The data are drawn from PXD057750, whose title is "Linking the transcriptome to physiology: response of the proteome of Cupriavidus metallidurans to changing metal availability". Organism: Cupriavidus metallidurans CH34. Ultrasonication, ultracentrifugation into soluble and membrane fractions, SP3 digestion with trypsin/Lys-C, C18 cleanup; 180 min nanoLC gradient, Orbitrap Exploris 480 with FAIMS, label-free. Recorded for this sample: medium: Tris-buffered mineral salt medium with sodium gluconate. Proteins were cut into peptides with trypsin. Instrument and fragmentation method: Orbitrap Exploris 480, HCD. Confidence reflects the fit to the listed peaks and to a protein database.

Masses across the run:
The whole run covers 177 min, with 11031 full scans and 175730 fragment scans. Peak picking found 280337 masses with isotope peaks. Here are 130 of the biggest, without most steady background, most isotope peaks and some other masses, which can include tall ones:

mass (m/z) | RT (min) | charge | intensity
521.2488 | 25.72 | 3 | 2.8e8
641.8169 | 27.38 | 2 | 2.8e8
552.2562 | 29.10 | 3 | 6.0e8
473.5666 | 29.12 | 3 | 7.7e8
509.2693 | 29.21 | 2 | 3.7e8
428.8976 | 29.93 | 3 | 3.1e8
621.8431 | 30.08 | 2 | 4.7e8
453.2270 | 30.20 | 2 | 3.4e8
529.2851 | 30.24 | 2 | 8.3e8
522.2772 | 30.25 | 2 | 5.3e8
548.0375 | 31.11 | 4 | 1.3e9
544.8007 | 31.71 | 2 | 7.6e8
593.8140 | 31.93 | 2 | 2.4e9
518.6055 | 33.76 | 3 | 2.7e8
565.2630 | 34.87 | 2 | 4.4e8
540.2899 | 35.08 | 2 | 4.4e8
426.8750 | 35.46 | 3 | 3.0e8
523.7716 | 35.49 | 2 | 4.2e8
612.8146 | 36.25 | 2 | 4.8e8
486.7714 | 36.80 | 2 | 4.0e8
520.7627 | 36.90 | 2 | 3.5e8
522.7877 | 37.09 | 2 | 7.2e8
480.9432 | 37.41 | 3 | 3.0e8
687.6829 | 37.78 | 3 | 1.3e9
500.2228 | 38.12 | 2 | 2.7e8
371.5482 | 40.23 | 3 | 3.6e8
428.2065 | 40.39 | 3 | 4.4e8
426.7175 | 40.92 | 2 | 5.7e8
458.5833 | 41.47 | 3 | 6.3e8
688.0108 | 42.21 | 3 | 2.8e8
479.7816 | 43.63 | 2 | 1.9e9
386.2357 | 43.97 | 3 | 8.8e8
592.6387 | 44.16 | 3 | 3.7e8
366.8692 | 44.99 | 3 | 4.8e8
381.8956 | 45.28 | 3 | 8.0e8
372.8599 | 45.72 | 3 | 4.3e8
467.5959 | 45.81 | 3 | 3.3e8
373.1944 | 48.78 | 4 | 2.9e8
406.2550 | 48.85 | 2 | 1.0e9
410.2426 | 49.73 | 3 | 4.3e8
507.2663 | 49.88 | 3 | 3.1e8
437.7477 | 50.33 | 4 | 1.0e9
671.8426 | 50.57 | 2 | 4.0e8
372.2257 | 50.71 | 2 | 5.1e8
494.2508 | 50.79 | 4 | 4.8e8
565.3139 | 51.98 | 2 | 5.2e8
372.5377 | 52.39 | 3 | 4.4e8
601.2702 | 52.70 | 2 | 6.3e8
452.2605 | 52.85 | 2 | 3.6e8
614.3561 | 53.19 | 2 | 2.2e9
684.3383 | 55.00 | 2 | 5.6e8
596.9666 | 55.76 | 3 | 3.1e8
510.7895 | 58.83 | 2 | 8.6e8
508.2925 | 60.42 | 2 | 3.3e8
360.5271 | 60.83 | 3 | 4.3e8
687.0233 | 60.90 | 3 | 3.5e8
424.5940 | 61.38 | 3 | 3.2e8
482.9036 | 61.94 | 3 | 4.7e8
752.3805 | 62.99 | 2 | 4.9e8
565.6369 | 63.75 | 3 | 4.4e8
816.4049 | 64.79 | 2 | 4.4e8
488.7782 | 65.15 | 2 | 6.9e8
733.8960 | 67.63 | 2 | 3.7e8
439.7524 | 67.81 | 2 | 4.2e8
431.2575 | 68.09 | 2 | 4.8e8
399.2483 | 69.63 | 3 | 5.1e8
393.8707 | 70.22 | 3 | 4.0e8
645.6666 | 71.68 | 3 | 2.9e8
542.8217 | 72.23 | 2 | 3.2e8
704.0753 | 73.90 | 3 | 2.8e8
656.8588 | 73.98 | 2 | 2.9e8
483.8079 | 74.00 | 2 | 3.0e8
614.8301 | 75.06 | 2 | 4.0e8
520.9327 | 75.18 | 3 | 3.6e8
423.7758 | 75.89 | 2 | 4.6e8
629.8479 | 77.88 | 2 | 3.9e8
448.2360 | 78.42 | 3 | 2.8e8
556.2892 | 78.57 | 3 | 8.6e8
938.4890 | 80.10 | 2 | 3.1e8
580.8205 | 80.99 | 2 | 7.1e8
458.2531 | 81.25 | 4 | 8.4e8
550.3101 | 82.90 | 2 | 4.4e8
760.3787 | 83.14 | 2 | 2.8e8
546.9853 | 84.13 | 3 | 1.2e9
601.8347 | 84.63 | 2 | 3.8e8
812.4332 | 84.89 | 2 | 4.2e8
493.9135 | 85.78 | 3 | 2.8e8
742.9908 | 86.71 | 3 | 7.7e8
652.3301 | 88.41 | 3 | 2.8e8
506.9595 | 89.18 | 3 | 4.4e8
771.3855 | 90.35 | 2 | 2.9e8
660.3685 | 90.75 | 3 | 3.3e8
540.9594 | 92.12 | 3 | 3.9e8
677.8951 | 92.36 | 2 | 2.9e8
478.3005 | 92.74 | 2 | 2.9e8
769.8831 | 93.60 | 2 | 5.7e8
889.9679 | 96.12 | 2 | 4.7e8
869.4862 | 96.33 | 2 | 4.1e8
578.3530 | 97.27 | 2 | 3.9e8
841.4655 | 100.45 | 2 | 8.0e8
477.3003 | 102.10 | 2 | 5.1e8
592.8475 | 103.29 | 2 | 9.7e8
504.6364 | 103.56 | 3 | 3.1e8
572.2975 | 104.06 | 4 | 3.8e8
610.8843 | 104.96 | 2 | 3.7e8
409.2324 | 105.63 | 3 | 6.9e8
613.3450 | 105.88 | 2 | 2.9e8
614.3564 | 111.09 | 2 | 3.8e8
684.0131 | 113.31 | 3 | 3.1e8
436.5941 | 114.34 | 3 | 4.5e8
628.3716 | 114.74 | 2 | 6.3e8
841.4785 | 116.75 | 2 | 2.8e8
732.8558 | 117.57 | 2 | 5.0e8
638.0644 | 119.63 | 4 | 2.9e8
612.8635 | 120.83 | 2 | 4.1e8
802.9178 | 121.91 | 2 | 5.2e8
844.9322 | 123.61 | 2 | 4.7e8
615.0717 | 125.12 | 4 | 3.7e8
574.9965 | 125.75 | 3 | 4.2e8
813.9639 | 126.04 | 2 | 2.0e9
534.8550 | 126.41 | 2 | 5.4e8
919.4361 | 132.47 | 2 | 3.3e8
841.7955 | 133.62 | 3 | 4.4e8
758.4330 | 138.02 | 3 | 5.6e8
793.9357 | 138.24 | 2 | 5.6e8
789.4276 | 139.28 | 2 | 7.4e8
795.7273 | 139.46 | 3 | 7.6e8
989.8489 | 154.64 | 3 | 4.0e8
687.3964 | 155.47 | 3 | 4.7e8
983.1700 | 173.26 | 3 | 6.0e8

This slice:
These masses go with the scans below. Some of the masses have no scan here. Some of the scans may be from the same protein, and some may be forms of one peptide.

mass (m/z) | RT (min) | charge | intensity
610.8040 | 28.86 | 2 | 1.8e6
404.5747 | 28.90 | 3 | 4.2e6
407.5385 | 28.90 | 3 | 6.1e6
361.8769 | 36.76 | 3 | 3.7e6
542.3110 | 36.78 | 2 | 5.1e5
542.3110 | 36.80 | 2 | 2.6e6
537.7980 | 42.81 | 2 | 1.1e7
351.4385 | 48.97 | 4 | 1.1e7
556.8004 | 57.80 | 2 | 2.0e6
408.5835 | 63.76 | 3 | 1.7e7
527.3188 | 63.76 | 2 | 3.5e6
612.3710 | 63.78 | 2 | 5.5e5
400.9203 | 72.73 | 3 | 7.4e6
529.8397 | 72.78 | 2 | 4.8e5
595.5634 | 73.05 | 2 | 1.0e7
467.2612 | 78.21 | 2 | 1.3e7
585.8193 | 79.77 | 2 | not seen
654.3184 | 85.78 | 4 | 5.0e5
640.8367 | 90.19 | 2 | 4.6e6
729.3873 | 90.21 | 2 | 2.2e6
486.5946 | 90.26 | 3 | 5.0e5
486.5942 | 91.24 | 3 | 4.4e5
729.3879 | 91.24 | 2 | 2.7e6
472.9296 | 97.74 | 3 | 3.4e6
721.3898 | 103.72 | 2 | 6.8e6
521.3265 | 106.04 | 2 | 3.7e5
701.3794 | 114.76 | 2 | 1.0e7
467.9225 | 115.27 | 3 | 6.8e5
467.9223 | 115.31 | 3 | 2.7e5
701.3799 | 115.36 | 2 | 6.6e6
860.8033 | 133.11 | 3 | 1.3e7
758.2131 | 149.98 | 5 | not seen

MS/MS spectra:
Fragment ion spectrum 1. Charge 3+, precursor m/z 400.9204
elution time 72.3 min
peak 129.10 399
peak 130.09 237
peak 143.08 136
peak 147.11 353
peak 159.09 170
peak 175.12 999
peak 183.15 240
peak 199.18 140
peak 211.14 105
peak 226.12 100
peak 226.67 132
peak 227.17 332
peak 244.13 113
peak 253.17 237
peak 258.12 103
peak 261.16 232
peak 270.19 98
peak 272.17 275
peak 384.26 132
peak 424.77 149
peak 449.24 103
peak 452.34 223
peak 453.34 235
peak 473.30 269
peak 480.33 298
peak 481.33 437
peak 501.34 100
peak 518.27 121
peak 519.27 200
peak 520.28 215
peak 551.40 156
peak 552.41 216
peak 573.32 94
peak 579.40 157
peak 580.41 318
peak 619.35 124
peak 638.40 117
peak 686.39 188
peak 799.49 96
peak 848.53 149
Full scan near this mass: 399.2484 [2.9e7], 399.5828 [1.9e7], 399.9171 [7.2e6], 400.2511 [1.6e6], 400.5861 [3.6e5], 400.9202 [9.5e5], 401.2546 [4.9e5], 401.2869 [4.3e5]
What each peak is: 147.11 = y1+; 501.34 = y5+; 638.40 = y6+; 848.53 = y8+; 424.77 = y8++; 473.30 = y9++; 143.08 = b2+; 129.10 = y1-H2O+; 130.09 = y1-NH3+
Best match: AAIPPLHGALLK (prob. 0.99)

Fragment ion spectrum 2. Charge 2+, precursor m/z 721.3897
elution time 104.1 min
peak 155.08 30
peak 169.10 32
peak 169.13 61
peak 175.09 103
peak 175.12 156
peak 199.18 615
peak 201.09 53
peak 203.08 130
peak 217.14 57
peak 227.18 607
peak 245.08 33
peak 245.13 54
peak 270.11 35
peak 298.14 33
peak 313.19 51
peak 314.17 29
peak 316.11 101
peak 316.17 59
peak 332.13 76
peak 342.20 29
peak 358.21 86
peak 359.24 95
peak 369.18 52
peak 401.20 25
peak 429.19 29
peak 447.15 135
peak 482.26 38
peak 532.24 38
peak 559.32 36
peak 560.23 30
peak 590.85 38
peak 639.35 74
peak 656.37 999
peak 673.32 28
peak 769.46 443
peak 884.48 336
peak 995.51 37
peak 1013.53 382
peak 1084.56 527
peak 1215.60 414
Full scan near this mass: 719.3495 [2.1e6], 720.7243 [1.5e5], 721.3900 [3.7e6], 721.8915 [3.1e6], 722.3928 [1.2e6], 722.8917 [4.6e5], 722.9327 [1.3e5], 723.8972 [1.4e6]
What each peak is: 175.12 = y1+; 359.24 = y3+; 559.32 = y5+; 656.37 = y6+; 769.46 = y7+; 884.48 = y8+; 1013.53 = y9+; 1084.56 = y10+; 1215.60 = y11+; 227.18 = b2+; 358.21 = b3+; 673.32 = b6+; 639.35 = y6-NH3+; 995.51 = y9-H2O+; 199.18 = a2+; 169.10 = PA internal; 175.09 = MA-CO internal; 201.09 = AE internal; 203.08 = MA internal; 217.14 = LM-CO internal; 245.08 = ED internal; 245.13 = LM internal; 298.14 = PAE internal; 314.17 = EAL internal; 316.11 = AED internal; 316.17 = LMA internal; 332.13 = MAE internal; 369.18 = PAEA internal; 447.15 = MAED internal; 482.26 = PAEAL internal
Best match: LLMAEDIPAEALR (prob. 0.99)

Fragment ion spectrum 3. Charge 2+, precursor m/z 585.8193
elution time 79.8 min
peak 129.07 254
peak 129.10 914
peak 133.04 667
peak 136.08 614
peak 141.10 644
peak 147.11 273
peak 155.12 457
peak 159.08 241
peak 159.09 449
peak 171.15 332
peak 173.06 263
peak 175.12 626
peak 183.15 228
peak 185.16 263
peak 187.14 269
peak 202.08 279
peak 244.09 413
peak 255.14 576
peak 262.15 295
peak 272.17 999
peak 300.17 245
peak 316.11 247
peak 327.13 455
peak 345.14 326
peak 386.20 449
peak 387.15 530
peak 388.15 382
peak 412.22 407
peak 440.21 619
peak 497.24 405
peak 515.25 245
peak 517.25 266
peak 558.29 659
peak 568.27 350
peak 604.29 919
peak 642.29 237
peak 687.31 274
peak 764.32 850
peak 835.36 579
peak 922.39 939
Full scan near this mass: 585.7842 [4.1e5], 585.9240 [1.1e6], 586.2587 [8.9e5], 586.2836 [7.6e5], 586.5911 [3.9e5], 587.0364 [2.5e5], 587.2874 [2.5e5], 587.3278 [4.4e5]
What each peak is: 175.12 = y1+; 133.04 = imm. C(cam)
Best match: LGLGPDVC(cam)LAR (prob. 0.55); anything else (prob. 0.45)

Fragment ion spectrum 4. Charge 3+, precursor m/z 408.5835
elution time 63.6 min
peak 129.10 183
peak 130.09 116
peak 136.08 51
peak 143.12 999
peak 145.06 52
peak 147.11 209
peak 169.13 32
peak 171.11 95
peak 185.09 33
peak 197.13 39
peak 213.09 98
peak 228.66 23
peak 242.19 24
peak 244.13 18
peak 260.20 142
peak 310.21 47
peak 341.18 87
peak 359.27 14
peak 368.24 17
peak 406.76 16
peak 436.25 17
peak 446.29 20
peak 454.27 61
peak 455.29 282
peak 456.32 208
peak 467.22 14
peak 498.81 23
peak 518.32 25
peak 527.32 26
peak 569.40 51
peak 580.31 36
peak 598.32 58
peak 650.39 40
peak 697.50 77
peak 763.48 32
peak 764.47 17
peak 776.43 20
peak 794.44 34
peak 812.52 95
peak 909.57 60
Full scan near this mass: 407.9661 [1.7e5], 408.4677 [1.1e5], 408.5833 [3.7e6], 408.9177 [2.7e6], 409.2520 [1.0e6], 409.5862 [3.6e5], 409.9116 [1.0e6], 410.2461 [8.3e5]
What each peak is: 147.11 = y1+; 260.20 = y2+; 359.27 = y3+; 456.32 = y4+; 228.66 = y4++; 569.40 = y5+; 697.50 = y6+; 812.52 = y7+; 406.76 = y7++; 909.57 = y8+; 455.29 = y8++; 498.81 = y9++; 527.32 = y10++; 171.11 = b2+; 129.10 = y1-H2O+; 130.09 = y1-NH3+; 242.19 = y2-H2O+; 446.29 = y8-H2O++; 518.32 = y10-H2O++; 143.12 = a2+; 145.06 = GS internal; 169.13 = PV-CO internal; 185.09 = SP internal; 197.13 = PV internal; 213.09 = PD internal; 244.13 = DK internal; 310.21 = LPV internal; 341.18 = PDK internal; 454.27 = PDKL internal; 650.39 = PDKLPV internal
Best match: GIGSPDKLPVLK (prob. 0.99)

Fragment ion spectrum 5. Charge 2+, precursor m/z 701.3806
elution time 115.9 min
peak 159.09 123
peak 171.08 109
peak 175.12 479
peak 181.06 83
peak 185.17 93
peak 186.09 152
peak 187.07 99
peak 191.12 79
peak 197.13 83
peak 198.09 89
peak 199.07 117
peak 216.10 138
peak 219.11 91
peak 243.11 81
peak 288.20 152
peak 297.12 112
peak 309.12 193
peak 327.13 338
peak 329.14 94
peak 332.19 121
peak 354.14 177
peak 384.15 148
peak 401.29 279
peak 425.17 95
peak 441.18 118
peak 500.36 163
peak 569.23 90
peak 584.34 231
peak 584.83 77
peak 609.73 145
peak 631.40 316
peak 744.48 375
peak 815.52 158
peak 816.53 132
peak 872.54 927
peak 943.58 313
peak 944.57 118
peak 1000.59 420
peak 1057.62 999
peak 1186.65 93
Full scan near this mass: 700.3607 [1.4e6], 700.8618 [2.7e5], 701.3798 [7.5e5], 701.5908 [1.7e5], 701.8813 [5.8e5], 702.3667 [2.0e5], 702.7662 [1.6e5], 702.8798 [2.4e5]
What each peak is: 175.12 = y1+; 288.20 = y2+; 401.29 = y3+; 500.36 = y4+; 631.40 = y5+; 744.48 = y6+; 815.52 = y7+; 872.54 = y8+; 943.58 = y9+; 1000.59 = y10+; 1057.62 = y11+; 584.83 = y12-NH3++; 199.07 = b2-H2O+; 327.13 = b3-H2O+; 384.15 = b4-H2O+; 441.18 = b5-H2O+; 569.23 = b7-H2O+; 186.09 = QG internal; 198.09 = SQ-H2O internal; 216.10 = SQ internal; 243.11 = QGG internal
Best match: ESQGGAGALMVLLR (prob. 0.99)

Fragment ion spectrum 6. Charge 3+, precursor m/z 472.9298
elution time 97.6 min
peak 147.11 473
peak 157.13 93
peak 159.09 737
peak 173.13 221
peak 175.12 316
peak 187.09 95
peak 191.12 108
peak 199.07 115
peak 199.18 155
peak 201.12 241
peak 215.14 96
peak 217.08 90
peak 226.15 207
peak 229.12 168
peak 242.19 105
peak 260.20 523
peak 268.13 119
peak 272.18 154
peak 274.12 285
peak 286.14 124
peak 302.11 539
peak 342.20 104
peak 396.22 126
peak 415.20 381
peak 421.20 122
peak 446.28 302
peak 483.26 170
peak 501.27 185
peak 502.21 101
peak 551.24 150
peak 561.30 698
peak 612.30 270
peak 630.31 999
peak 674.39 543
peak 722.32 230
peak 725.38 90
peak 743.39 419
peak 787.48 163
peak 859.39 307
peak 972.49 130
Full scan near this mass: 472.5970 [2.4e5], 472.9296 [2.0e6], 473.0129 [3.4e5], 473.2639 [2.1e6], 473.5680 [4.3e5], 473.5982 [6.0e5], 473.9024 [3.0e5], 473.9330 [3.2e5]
What each peak is: 147.11 = y1+; 260.20 = y2+; 446.28 = y3+; 561.30 = y4+; 674.39 = y5+; 787.48 = y6+; 226.15 = b2+; 501.27 = b5+; 630.31 = b6+; 743.39 = b7+; 242.19 = y2-H2O+; 396.22 = b4-H2O+; 483.26 = b5-H2O+; 612.30 = b6-H2O+; 725.38 = b7-H2O+; 199.07 = SE-H2O internal; 201.12 = ID-CO internal; 217.08 = SE internal; 229.12 = ID internal; 268.13 = PST-H2O internal; 274.12 = DW-CO internal; 286.14 = PST internal; 302.11 = DW internal; 342.20 = LID internal; 415.20 = IDW internal; 159.09 = imm. W
Best match: KPSTSELIDWLK (prob. 0.99)

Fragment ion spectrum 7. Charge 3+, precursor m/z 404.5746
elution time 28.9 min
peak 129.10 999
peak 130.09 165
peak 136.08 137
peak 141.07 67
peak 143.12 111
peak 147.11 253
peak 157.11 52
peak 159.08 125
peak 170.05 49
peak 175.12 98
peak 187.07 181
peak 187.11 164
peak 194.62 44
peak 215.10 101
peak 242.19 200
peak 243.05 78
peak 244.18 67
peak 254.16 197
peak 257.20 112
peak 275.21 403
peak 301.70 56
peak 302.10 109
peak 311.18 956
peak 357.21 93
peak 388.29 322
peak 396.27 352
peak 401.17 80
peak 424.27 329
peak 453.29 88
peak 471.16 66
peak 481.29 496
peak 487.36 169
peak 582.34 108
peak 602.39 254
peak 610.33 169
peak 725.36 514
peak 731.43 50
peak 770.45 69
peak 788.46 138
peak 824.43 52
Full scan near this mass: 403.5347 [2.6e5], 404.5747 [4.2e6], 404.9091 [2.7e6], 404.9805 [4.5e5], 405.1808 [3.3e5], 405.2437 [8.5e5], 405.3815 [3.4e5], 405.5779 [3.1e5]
What each peak is: 147.11 = y1+; 275.21 = y2+; 388.29 = y3+; 487.36 = y4+; 244.18 = y4++; 602.39 = y5+; 301.70 = y5++; 731.43 = y6+; 788.46 = y7+; 254.16 = b2+; 311.18 = b3+; 424.27 = b4+; 481.29 = b5+; 610.33 = b6+; 725.36 = b7+; 824.43 = b8+; 129.10 = y1-H2O+; 130.09 = y1-NH3+; 257.20 = y2-H2O+; 357.21 = y6-H2O++; 770.45 = y7-H2O+; 396.27 = a4+; 453.29 = a5+; 582.34 = a6+; 159.08 = GE-CO internal; 187.07 = GE internal; 187.11 = DV-CO internal; 215.10 = DV internal; 242.19 = IK internal; 302.10 = GED internal; 401.17 = GEDV internal
Best match: RPGIGEDVIKK (prob. 0.99)

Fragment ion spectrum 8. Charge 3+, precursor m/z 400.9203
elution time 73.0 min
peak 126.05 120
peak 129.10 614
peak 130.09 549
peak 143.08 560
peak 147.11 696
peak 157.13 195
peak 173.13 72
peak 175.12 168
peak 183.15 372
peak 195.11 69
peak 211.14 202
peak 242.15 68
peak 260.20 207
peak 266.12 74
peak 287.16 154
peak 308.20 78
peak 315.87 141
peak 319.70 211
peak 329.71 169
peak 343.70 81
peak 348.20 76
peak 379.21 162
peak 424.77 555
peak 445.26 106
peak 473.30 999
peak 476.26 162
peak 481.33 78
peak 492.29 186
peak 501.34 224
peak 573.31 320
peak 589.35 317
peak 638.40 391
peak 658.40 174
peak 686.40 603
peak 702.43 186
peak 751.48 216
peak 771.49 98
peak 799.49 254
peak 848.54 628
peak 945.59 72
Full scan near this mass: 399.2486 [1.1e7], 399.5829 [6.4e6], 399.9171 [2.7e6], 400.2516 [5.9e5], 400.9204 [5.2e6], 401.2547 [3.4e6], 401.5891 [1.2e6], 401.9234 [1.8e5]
The same precursor as scan 1. Recurring here: that scan's b2+, y1+, y5+, y6+, y8+, y8++ and y9++.
What each peak is: 147.11 = y1+; 260.20 = y2+; 501.34 = y5+; 638.40 = y6+; 319.70 = y6++; 751.48 = y7+; 848.54 = y8+; 424.77 = y8++; 945.59 = y9+; 473.30 = y9++; 315.87 = y9+++; 143.08 = b2+; 129.10 = y1-H2O+; 130.09 = y1-NH3+; 183.15 = IP-CO internal; 195.11 = PP internal; 211.14 = IP internal; 242.15 = GAL internal; 266.12 = HGA internal; 308.20 = IPP internal; 348.20 = PLH internal; 379.21 = LHGA internal; 445.26 = PPLH internal; 476.26 = PLHGA internal; 573.31 = PPLHGA internal; 589.35 = PLHGAL internal
Best match: AAIPPLHGALLK (prob. 0.99)

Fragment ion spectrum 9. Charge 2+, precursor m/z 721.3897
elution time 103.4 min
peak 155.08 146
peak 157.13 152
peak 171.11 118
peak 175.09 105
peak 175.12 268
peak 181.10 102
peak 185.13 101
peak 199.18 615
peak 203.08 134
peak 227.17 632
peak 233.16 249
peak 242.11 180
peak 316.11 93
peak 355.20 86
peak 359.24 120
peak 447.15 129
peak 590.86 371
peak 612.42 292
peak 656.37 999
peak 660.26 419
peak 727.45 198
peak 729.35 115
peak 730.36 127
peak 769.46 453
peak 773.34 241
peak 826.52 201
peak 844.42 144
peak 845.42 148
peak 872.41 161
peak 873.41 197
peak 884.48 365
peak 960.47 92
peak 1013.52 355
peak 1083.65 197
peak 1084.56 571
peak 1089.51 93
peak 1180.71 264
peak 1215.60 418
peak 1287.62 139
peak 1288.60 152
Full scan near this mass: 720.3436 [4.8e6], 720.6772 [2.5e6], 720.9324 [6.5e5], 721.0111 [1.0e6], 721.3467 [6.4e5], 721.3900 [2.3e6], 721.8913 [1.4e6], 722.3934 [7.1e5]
Same precursor as scan 2. The peaks in common include scan 2's y1+, y3+, y6+, y7+, y8+, y9+, y10+ and y11+.
What each peak is: 175.12 = y1+; 359.24 = y3+; 656.37 = y6+; 769.46 = y7+; 884.48 = y8+; 1013.52 = y9+; 1084.56 = y10+; 1215.60 = y11+; 227.17 = b2+; 199.18 = a2+; 157.13 = AL-CO internal; 175.09 = MA-CO internal; 185.13 = AL internal; 203.08 = MA internal; 316.11 = AED internal; 447.15 = MAED internal
Best match: LLMAEDIPAEALR (prob. 0.99)

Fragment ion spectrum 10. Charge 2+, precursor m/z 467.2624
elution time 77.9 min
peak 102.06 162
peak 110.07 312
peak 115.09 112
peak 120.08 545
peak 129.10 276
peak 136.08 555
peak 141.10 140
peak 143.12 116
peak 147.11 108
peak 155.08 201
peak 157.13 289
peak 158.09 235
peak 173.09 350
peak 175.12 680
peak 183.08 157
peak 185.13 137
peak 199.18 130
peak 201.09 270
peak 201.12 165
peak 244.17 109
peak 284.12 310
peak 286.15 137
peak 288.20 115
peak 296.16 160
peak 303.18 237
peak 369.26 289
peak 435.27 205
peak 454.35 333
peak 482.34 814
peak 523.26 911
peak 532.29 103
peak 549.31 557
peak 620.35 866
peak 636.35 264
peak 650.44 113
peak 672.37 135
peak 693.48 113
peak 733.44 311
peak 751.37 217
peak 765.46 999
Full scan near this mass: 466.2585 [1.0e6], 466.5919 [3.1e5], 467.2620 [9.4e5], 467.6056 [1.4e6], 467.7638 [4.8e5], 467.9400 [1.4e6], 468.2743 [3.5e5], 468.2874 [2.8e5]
What each peak is: 175.12 = y1+; 288.20 = y2+; 435.27 = y3+; 549.31 = y4+; 620.35 = y5+; 733.44 = y6+; 201.09 = b2+; 158.09 = y1-NH3+; 532.29 = y4-NH3+; 183.08 = b2-H2O+; 296.16 = b3-H2O+; 102.06 = a1+; 173.09 = a2+; 120.08 = imm. F
Best match: EALANFLR (prob. 0.99)
Probable co-eluting peptide: RLVIPADLGYGAR (3+), giving 303.18 = y3+; 369.26 = b3+; 482.34 = b4+; 523.26 = y5+; 636.35 = y6+; 650.44 = b6+; 751.37 = y7+; 765.46 = b7+

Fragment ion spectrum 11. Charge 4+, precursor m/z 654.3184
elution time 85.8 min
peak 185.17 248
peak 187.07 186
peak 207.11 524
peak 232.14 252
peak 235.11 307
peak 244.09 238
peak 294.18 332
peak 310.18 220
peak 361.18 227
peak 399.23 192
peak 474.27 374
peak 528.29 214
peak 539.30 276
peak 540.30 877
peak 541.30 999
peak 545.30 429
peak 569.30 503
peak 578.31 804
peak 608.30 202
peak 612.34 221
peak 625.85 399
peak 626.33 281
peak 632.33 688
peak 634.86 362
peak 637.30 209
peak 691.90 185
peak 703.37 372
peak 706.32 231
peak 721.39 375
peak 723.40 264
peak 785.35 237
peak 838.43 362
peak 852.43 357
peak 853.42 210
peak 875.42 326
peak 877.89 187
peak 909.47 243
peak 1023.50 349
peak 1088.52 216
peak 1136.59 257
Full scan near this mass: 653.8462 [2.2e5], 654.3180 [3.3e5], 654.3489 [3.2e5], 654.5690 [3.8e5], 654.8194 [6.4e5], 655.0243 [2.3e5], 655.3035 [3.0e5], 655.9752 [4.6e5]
What each peak is: none made
Best match: no confident match

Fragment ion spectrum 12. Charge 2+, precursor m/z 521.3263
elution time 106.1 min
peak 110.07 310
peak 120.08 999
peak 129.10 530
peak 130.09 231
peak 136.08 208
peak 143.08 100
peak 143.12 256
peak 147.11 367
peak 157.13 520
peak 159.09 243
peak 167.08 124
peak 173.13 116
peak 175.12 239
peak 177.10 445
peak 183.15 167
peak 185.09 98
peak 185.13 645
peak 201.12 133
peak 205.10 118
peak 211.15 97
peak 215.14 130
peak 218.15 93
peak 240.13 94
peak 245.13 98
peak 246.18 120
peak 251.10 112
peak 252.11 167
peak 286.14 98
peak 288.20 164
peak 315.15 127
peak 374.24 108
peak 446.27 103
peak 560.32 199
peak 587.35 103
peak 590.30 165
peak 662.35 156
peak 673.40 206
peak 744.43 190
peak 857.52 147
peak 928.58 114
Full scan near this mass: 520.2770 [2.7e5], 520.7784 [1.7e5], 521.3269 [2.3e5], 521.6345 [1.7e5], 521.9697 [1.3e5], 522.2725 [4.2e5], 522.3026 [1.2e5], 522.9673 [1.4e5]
What each peak is: 147.11 = y1+; 246.18 = y2+; 374.24 = y3+; 560.32 = y4+; 673.40 = y5+; 744.43 = y6+; 857.52 = y7+; 928.58 = y8+; 185.13 = b2+; 129.10 = y1-H2O+; 130.09 = y1-NH3+; 157.13 = a2+; 159.09 = imm. W
Best match: IALALWQVK (prob. 0.99)

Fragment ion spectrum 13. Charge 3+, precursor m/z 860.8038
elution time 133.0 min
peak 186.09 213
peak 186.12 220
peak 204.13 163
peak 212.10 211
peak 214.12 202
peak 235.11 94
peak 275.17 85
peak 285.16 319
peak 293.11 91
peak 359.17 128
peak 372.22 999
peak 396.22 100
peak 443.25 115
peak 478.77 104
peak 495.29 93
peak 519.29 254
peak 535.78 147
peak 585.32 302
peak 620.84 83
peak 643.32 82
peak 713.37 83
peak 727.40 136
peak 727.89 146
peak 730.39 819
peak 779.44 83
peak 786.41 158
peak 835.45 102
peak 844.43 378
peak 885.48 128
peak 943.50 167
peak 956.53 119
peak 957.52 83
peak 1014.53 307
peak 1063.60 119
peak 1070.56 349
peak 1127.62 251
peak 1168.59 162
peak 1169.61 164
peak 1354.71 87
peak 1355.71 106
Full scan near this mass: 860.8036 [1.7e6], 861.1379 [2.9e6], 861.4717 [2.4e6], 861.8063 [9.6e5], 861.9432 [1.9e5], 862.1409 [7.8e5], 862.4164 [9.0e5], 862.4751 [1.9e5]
What each peak is: none made
Best match: unassigned

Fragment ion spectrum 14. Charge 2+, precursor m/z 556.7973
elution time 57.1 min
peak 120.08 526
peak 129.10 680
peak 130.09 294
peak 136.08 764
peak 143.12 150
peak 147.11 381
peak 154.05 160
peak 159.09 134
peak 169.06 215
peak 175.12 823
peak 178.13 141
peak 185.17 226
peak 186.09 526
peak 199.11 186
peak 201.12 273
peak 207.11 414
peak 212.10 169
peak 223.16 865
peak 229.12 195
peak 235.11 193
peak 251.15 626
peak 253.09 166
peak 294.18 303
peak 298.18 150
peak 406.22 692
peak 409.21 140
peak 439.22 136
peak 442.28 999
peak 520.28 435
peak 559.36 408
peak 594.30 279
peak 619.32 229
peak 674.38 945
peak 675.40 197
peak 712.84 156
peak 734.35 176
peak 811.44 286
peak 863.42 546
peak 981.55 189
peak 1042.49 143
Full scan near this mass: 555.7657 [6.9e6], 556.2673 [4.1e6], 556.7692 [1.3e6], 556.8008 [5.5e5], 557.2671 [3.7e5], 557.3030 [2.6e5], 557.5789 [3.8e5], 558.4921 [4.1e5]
What each peak is: 175.12 = y1+; 559.36 = y5+; 674.38 = y6+; 811.44 = y7+; 406.22 = y7++; 981.55 = y9+; 439.22 = b4+
Best match: MGLHDLATVR (prob. 0.99)

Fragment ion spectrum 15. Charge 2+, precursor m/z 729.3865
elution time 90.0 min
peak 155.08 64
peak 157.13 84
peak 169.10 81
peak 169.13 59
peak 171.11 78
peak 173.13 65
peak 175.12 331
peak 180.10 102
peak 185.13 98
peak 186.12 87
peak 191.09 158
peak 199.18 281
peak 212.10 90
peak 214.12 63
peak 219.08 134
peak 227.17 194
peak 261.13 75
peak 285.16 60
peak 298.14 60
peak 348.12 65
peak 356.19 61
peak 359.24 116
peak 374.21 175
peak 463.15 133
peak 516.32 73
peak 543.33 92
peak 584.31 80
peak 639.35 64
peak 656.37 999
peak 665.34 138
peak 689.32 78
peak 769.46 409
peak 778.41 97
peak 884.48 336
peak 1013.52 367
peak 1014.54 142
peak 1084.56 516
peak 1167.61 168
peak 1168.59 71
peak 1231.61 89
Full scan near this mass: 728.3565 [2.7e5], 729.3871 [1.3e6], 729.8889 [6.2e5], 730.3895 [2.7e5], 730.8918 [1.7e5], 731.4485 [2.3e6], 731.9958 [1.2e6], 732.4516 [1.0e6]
Relative to scan 2, the neutral mass is about 15.99 Da heavier. Recurring here: scan 2's b2+, y1+, y3+, y6+, y7+, y8+, y9+ and y10+. Moved by the same mass: that scan's b3+ to 374.21, b6+ to 689.32, y11+ to 1231.61.
What each peak is: 175.12 = y1+; 359.24 = y3+; 656.37 = y6+; 769.46 = y7+; 884.48 = y8+; 1013.52 = y9+; 1084.56 = y10+; 1231.61 = y11+; 227.17 = b2+; 374.21 = b3+; 689.32 = b6+; 639.35 = y6-NH3+; 1167.61 = y11-CH4SO+; 199.18 = a2+; 157.13 = AL-CO internal; 169.10 = PA internal; 185.13 = AL internal; 191.09 = M(ox)A-CO internal; 219.08 = M(ox)A internal; 261.13 = LM(ox) internal; 298.14 = PAE internal; 348.12 = M(ox)AE internal; 463.15 = M(ox)AED internal
Best match: LLM(ox)AEDIPAEALR (prob. 0.99)

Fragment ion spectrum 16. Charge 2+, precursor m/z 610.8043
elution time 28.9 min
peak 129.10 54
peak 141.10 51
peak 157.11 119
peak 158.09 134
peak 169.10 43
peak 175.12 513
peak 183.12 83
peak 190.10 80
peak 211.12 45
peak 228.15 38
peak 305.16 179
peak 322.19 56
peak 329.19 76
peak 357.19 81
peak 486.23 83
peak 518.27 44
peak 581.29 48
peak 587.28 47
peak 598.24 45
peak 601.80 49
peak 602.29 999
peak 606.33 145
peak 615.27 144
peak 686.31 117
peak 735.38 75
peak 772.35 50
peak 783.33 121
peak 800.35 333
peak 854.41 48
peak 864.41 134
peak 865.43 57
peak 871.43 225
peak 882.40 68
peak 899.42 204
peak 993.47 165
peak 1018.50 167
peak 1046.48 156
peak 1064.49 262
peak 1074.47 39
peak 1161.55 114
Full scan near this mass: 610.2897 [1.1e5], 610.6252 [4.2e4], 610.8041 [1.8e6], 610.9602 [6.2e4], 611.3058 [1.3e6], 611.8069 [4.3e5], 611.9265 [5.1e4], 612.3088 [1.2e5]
What each peak is: 175.12 = y1+; 322.19 = y2+; 606.33 = y5+; 735.38 = y6+; 864.41 = y7+; 993.47 = y8+; 1064.49 = y9+; 228.15 = b2+; 357.19 = b3+; 486.23 = b4+; 615.27 = b5+; 686.31 = b6+; 800.35 = b7+; 899.42 = b8+; 1046.48 = b9+; 157.11 = y1-H2O+; 158.09 = y1-NH3+; 305.16 = y2-NH3+; 518.27 = y4-NH3+; 211.12 = b2-NH3+; 598.24 = b5-NH3+; 783.33 = b7-NH3+; 882.40 = b8-NH3+; 329.19 = a3+; 772.35 = a7+; 871.43 = a8+; 1018.50 = a9+; 601.80 = precursor-H2O++; 602.29 = precursor-NH3++
Best match: RAEEEANVFR (prob. 0.99)

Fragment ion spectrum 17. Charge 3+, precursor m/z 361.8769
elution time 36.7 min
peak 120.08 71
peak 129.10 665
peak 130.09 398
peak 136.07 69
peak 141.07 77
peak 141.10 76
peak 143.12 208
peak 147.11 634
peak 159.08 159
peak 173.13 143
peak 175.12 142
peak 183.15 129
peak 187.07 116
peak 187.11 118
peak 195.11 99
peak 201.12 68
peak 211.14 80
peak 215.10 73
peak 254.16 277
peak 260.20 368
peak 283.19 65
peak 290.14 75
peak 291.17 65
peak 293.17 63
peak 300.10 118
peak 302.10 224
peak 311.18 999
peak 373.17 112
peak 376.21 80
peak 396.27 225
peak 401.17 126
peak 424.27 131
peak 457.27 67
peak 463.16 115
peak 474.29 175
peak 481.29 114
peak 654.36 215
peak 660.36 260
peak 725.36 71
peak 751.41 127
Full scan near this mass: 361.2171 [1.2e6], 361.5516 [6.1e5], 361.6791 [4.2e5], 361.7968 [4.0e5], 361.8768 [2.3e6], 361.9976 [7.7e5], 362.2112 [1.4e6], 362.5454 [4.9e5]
Against scan 7, this peptide measures about 128.09 Da lighter. The peaks in common include that scan's b2+, b3+, b4+, b5+, b7+ and y1+. Moved by the same mass: scan 7's y3+ to 260.20 (y2+ here), y5+ to 474.29 (y4+ here), y7+ to 660.36 (y6+ here).
What each peak is: 147.11 = y1+; 260.20 = y2+; 474.29 = y4+; 660.36 = y6+; 254.16 = b2+; 311.18 = b3+; 424.27 = b4+; 481.29 = b5+; 725.36 = b7+; 129.10 = y1-H2O+; 130.09 = y1-NH3+; 293.17 = b3-H2O+; 283.19 = a3+; 396.27 = a4+; 159.08 = GE-CO internal; 187.07 = GE internal; 187.11 = DV-CO internal; 215.10 = DV internal; 302.10 = GED internal; 401.17 = GEDV internal
Best match: RPGIGEDVIK (prob. 0.99)

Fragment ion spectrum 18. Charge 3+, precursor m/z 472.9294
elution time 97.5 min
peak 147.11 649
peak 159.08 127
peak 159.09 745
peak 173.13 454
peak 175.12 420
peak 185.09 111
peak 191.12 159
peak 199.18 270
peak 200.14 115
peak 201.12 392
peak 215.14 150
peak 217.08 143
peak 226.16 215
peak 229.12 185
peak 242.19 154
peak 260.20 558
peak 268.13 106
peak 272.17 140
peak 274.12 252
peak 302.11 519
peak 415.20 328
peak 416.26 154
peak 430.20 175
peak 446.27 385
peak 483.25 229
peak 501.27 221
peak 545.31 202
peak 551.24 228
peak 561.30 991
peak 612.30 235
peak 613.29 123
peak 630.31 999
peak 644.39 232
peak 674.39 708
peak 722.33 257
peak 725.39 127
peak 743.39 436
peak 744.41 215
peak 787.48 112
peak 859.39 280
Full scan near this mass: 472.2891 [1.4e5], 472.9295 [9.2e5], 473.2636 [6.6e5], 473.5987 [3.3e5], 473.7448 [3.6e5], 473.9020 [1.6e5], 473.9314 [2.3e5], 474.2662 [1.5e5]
Same precursor as scan 6 and at about the same time. Shared peaks include that scan's b5+, b6+, b7+, y1+, y2+, y3+, y4+ and y5+.
What each peak is: 147.11 = y1+; 260.20 = y2+; 446.27 = y3+; 561.30 = y4+; 674.39 = y5+; 226.16 = b2+; 501.27 = b5+; 630.31 = b6+; 743.39 = b7+; 242.19 = y2-H2O+; 483.25 = b5-H2O+; 612.30 = b6-H2O+; 725.39 = b7-H2O+; 185.09 = PS internal; 201.12 = ID-CO internal; 217.08 = SE internal; 229.12 = ID internal; 274.12 = DW-CO internal; 302.11 = DW internal; 415.20 = IDW internal; 159.09 = imm. W
Best match: KPSTSELIDWLK (prob. 0.99)

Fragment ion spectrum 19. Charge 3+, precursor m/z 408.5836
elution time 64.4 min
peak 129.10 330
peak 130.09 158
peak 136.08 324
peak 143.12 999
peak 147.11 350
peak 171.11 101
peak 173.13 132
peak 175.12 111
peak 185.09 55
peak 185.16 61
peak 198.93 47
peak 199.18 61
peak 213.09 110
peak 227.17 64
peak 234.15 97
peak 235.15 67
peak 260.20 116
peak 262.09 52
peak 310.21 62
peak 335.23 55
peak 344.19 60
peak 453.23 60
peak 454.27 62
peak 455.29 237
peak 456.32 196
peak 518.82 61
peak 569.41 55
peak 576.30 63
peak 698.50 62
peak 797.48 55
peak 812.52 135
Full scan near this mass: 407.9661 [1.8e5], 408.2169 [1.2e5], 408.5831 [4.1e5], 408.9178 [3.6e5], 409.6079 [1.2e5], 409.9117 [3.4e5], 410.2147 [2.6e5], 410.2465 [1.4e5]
The same precursor as scan 4. The peaks in common include scan 4's b2+, y1+, y2+, y4+, y5+, y7+ and y8++.
What each peak is: 147.11 = y1+; 260.20 = y2+; 456.32 = y4+; 569.41 = y5+; 812.52 = y7+; 455.29 = y8++; 171.11 = b2+; 129.10 = y1-H2O+; 130.09 = y1-NH3+; 518.82 = y10-NH3++; 143.12 = a2+; 185.09 = SP internal; 213.09 = PD internal; 310.21 = LPV internal
Best match: GIGSPDKLPVLK (prob. 0.99)

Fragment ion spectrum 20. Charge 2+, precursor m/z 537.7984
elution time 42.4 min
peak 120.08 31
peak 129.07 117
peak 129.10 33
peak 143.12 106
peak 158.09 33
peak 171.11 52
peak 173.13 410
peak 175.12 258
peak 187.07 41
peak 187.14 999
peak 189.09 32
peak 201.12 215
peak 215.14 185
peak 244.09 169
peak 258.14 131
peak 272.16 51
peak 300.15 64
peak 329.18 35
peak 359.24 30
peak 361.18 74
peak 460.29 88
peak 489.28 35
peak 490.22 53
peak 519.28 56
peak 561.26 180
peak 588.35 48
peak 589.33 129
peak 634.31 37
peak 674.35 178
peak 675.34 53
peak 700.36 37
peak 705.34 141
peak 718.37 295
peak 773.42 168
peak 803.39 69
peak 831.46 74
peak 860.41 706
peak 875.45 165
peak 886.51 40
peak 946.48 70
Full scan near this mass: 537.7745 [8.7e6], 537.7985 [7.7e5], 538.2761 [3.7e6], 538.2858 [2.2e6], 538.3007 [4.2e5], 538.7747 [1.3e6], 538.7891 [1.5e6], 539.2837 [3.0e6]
What each peak is: 175.12 = y1+; 489.28 = y4+; 588.35 = y5+; 773.42 = y7+; 886.51 = y8+; 189.09 = b2+; 158.09 = y1-NH3+
Best match: TSIGQVSNLR (prob. 0.90)
Probable co-eluting peptide: TLGELAEADR (2+), giving 215.14 = b2+; 272.16 = b3+; 361.18 = y3+; 561.26 = y5+; 674.35 = y6+; 803.39 = y7+; 860.41 = y8+

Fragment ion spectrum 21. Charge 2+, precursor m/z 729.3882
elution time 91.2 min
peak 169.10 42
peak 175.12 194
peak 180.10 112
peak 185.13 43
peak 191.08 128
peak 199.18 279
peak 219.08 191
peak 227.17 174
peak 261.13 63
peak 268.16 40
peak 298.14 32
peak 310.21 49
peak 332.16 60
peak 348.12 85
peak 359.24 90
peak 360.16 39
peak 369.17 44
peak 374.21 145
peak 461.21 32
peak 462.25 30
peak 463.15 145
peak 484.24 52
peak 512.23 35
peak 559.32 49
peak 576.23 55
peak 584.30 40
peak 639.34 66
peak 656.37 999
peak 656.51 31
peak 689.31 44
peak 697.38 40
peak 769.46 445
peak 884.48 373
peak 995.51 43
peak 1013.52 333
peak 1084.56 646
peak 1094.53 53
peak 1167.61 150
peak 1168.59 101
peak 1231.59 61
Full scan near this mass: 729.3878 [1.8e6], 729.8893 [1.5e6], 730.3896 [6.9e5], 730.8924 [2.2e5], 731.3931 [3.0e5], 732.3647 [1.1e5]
The same precursor as scan 15. Shared peaks include that scan's b6+, y1+, y3+, y6+, y7+, y8+, y9+ and y10+.
What each peak is: 175.12 = y1+; 359.24 = y3+; 559.32 = y5+; 656.37 = y6+; 769.46 = y7+; 884.48 = y8+; 1013.52 = y9+; 1084.56 = y10+; 227.17 = b2+; 374.21 = b3+; 689.31 = b6+; 639.34 = y6-NH3+; 995.51 = y9-H2O+; 310.21 = b3-CH4SO+; 199.18 = a2+; 697.38 = precursor-CH4SO++; 169.10 = PA internal; 185.13 = AL internal; 191.08 = M(ox)A-CO internal; 219.08 = M(ox)A internal; 261.13 = LM(ox) internal; 298.14 = PAE internal; 332.16 = LM(ox)A internal; 348.12 = M(ox)AE internal; 369.17 = PAEA internal; 461.21 = LM(ox)AE internal; 463.15 = M(ox)AED internal
Best match: LLM(ox)AEDIPAEALR (prob. 0.99)

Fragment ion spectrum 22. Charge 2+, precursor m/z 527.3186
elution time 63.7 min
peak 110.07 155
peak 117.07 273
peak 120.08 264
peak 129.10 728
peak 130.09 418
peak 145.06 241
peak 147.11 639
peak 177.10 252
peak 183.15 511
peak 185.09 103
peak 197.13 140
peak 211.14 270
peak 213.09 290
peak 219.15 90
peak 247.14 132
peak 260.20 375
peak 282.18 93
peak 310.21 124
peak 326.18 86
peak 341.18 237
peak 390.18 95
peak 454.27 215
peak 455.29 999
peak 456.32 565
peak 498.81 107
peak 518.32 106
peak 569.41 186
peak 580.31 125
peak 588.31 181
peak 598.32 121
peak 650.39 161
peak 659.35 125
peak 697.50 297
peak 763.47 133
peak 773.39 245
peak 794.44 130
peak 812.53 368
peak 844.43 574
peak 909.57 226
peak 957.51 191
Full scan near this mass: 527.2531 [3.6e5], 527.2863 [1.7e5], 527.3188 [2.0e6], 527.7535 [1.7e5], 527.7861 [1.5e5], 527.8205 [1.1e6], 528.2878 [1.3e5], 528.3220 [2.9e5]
Against scan 4, this peptide measures about 170.11 Da lighter. The two peak together, so the shorter may have broken off the longer in the ion source. Shared peaks include scan 4's y2+, y4+, y5+, y6+, y7+, y8+, y8++ and y9++.
What each peak is: 147.11 = y1+; 260.20 = y2+; 456.32 = y4+; 569.41 = y5+; 697.50 = y6+; 812.53 = y7+; 909.57 = y8+; 455.29 = y8++; 498.81 = y9++; 145.06 = b2+; 598.32 = b6+; 794.44 = b8+; 454.27 = b9++; 129.10 = y1-H2O+; 130.09 = y1-NH3+; 580.31 = b6-H2O+; 117.07 = a2+; 518.32 = precursor-H2O++; 183.15 = LP-CO internal; 185.09 = SP internal; 197.13 = PV internal; 211.14 = LP internal; 213.09 = PD internal; 310.21 = LPV internal; 341.18 = PDK internal; 650.39 = PDKLPV internal
Best match: GSPDKLPVLK (prob. 0.99)

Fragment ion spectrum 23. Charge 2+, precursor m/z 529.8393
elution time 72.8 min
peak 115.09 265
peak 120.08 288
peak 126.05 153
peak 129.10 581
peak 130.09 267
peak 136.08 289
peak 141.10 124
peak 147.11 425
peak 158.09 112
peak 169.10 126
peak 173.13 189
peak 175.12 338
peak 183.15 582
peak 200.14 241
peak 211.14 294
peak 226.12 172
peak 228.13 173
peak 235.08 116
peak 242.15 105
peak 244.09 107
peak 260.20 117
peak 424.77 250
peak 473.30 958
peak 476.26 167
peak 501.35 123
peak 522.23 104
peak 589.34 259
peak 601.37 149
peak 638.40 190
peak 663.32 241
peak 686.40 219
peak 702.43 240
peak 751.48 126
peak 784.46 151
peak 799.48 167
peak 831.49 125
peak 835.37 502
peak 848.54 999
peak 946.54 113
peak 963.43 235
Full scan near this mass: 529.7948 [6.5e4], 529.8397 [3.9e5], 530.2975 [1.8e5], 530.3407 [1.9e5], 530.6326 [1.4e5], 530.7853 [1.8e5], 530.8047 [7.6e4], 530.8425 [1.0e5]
Compared with scan 8, this peptide measures about 142.08 Da lighter. The peaks in common include that scan's y1+, y2+, y5+, y6+, y7+, y8+, y8++ and y9++.
What each peak is: 147.11 = y1+; 260.20 = y2+; 501.35 = y5+; 638.40 = y6+; 751.48 = y7+; 848.54 = y8+; 424.77 = y8++; 473.30 = y9++; 211.14 = b2+; 686.40 = b7+; 799.48 = b8+; 129.10 = y1-H2O+; 130.09 = y1-NH3+; 183.15 = a2+; 242.15 = GAL internal; 476.26 = PLHGA internal
Best match: IPPLHGALLK (prob. 0.99)

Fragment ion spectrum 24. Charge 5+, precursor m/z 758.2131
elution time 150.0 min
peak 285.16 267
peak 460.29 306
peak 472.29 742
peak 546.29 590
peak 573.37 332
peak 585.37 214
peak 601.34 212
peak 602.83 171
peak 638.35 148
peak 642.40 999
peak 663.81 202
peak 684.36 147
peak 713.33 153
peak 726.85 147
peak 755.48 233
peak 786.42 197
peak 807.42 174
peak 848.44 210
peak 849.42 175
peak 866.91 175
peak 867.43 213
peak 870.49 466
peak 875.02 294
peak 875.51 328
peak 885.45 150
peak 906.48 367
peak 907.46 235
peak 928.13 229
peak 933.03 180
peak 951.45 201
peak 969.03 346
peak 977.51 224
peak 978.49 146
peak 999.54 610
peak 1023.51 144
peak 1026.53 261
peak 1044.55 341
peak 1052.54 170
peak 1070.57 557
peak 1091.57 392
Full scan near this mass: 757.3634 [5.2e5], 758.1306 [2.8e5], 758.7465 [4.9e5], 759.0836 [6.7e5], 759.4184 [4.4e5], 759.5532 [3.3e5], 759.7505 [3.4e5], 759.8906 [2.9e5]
What each peak is: none made
Best match: none found

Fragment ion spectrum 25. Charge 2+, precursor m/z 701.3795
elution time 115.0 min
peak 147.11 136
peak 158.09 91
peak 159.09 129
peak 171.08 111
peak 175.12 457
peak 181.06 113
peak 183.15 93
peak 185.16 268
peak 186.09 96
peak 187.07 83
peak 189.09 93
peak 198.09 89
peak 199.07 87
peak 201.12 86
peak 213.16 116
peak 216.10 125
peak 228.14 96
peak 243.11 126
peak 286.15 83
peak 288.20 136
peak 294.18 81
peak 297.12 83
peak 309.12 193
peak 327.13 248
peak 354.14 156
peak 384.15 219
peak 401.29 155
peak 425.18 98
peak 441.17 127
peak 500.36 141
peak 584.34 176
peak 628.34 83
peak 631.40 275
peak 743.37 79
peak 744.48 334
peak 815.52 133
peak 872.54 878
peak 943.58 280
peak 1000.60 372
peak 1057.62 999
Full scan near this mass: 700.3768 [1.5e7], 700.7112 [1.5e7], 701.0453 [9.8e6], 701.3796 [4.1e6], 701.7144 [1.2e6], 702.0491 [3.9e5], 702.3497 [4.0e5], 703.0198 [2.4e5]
Same precursor as scan 5. Shared peaks include that scan's y4+, y5+, y6+, y7+, y8+, y9+, y10+ and y11+.
What each peak is: 175.12 = y1+; 288.20 = y2+; 401.29 = y3+; 500.36 = y4+; 631.40 = y5+; 744.48 = y6+; 815.52 = y7+; 872.54 = y8+; 943.58 = y9+; 1000.60 = y10+; 1057.62 = y11+; 158.09 = y1-NH3+; 199.07 = b2-H2O+; 327.13 = b3-H2O+; 384.15 = b4-H2O+; 441.17 = b5-H2O+; 189.09 = a2+; 185.16 = VL-CO internal; 186.09 = QG internal; 198.09 = SQ-H2O internal; 213.16 = VL internal; 216.10 = SQ internal; 243.11 = QGG internal
Best match: ESQGGAGALMVLLR (prob. 0.99)

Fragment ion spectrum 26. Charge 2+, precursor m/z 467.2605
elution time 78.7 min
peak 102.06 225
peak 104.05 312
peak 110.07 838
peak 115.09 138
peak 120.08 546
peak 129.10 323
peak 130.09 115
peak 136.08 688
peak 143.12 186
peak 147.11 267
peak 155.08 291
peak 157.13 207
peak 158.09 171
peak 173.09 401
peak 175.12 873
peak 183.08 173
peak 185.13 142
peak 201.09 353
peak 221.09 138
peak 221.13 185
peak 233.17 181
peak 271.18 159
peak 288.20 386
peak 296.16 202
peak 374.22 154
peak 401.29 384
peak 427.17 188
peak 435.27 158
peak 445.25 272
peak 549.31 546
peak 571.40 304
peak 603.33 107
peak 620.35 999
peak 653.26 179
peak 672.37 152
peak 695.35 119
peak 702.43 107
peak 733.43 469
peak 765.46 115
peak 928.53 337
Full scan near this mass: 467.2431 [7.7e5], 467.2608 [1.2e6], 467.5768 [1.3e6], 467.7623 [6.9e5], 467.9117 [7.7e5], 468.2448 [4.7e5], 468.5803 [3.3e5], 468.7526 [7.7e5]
The same precursor as scan 10. Shared peaks include scan 10's b2+, y1+, y2+, y3+, y4+, y5+ and y6+.
What each peak is: 175.12 = y1+; 288.20 = y2+; 435.27 = y3+; 549.31 = y4+; 620.35 = y5+; 733.43 = y6+; 201.09 = b2+; 158.09 = y1-NH3+; 271.18 = y2-NH3+; 603.33 = y5-NH3+; 183.08 = b2-H2O+; 296.16 = b3-H2O+; 102.06 = a1+; 173.09 = a2+; 157.13 = AL-CO internal; 185.13 = AL internal; 120.08 = imm. F
Best match: EALANFLR (prob. 0.99)

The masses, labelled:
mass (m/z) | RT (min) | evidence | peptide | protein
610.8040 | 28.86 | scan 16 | RAEEEANVFR | Smr protein/MutS2 C-terminal (Q1LQK7)
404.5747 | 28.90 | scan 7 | RPGIGEDVIKK | Smr protein/MutS2 C-terminal (Q1LQK7)
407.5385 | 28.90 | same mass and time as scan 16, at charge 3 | RAEEEANVFR | Smr protein/MutS2 C-terminal (Q1LQK7)
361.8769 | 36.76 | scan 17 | RPGIGEDVIK | Smr protein/MutS2 C-terminal (Q1LQK7)
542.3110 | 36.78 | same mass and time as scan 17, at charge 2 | RPGIGEDVIK | Smr protein/MutS2 C-terminal (Q1LQK7)
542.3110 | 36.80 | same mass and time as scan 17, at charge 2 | RPGIGEDVIK | Smr protein/MutS2 C-terminal (Q1LQK7)
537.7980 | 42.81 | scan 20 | TSIGQVSNLR | Smr protein/MutS2 C-terminal (Q1LQK7)
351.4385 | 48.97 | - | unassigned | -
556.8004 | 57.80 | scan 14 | MGLHDLATVR | Smr protein/MutS2 C-terminal (Q1LQK7)
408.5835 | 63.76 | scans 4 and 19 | GIGSPDKLPVLK | Smr protein/MutS2 C-terminal (Q1LQK7)
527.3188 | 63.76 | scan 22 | GSPDKLPVLK | Smr protein/MutS2 C-terminal (Q1LQK7)
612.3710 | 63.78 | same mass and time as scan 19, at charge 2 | GIGSPDKLPVLK | Smr protein/MutS2 C-terminal (Q1LQK7)
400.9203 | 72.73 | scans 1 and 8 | AAIPPLHGALLK | ATPase, AAA family (Q1LPQ4)
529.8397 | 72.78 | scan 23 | IPPLHGALLK | ATPase, AAA family (Q1LPQ4)
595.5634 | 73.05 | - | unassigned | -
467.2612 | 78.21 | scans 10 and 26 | EALANFLR | Smr protein/MutS2 C-terminal (Q1LQK7)
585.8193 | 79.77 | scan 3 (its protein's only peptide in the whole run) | LGLGPDVC(cam)LAR (uncertain) | Alpha-methylacyl-CoA racemase (Q1LC32), if the peptide is right (rests on one peptide)
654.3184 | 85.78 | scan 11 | unassigned | -
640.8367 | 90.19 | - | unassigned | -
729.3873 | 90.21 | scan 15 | LLM(ox)AEDIPAEALR | ATPase, AAA family (Q1LPQ4)
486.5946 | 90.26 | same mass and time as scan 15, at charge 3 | LLM(ox)AEDIPAEALR | ATPase, AAA family (Q1LPQ4)
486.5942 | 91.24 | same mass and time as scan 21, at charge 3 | LLM(ox)AEDIPAEALR | ATPase, AAA family (Q1LPQ4)
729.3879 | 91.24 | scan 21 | LLM(ox)AEDIPAEALR | ATPase, AAA family (Q1LPQ4)
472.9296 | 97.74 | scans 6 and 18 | KPSTSELIDWLK | ATPase, AAA family (Q1LPQ4)
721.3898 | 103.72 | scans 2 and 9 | LLMAEDIPAEALR | ATPase, AAA family (Q1LPQ4)
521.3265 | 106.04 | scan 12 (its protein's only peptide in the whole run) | IALALWQVK | Transcriptional regulator, LacI family (Q1LDG4) (rests on one peptide)
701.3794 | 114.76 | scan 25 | ESQGGAGALMVLLR | Smr protein/MutS2 C-terminal (Q1LQK7)
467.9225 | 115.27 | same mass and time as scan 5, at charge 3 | ESQGGAGALMVLLR | Smr protein/MutS2 C-terminal (Q1LQK7)
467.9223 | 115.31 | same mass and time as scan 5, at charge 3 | ESQGGAGALMVLLR | Smr protein/MutS2 C-terminal (Q1LQK7)
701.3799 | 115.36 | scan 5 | ESQGGAGALMVLLR | Smr protein/MutS2 C-terminal (Q1LQK7)
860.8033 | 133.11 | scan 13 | unassigned | -
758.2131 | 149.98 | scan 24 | unassigned | -

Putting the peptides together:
- Scans 1, 2, 6, 8, 9, 15, 18, 21 and 23: 4 peptides of ATPase, AAA family (Rmet_0986, Q1LPQ4). These scans cover residues 232-256 and 262-273 of its 292 residues.
- Scans 4, 5, 7, 10, 14, 16, 17, 19, 20, 22, 25 and 26: 9 peptides of Smr protein/MutS2 C-terminal (Rmet_0683, Q1LQK7). These scans cover residues 15-24, 47-66, 117-127, 151-158, 175-186 and 207-220 of its 224 residues.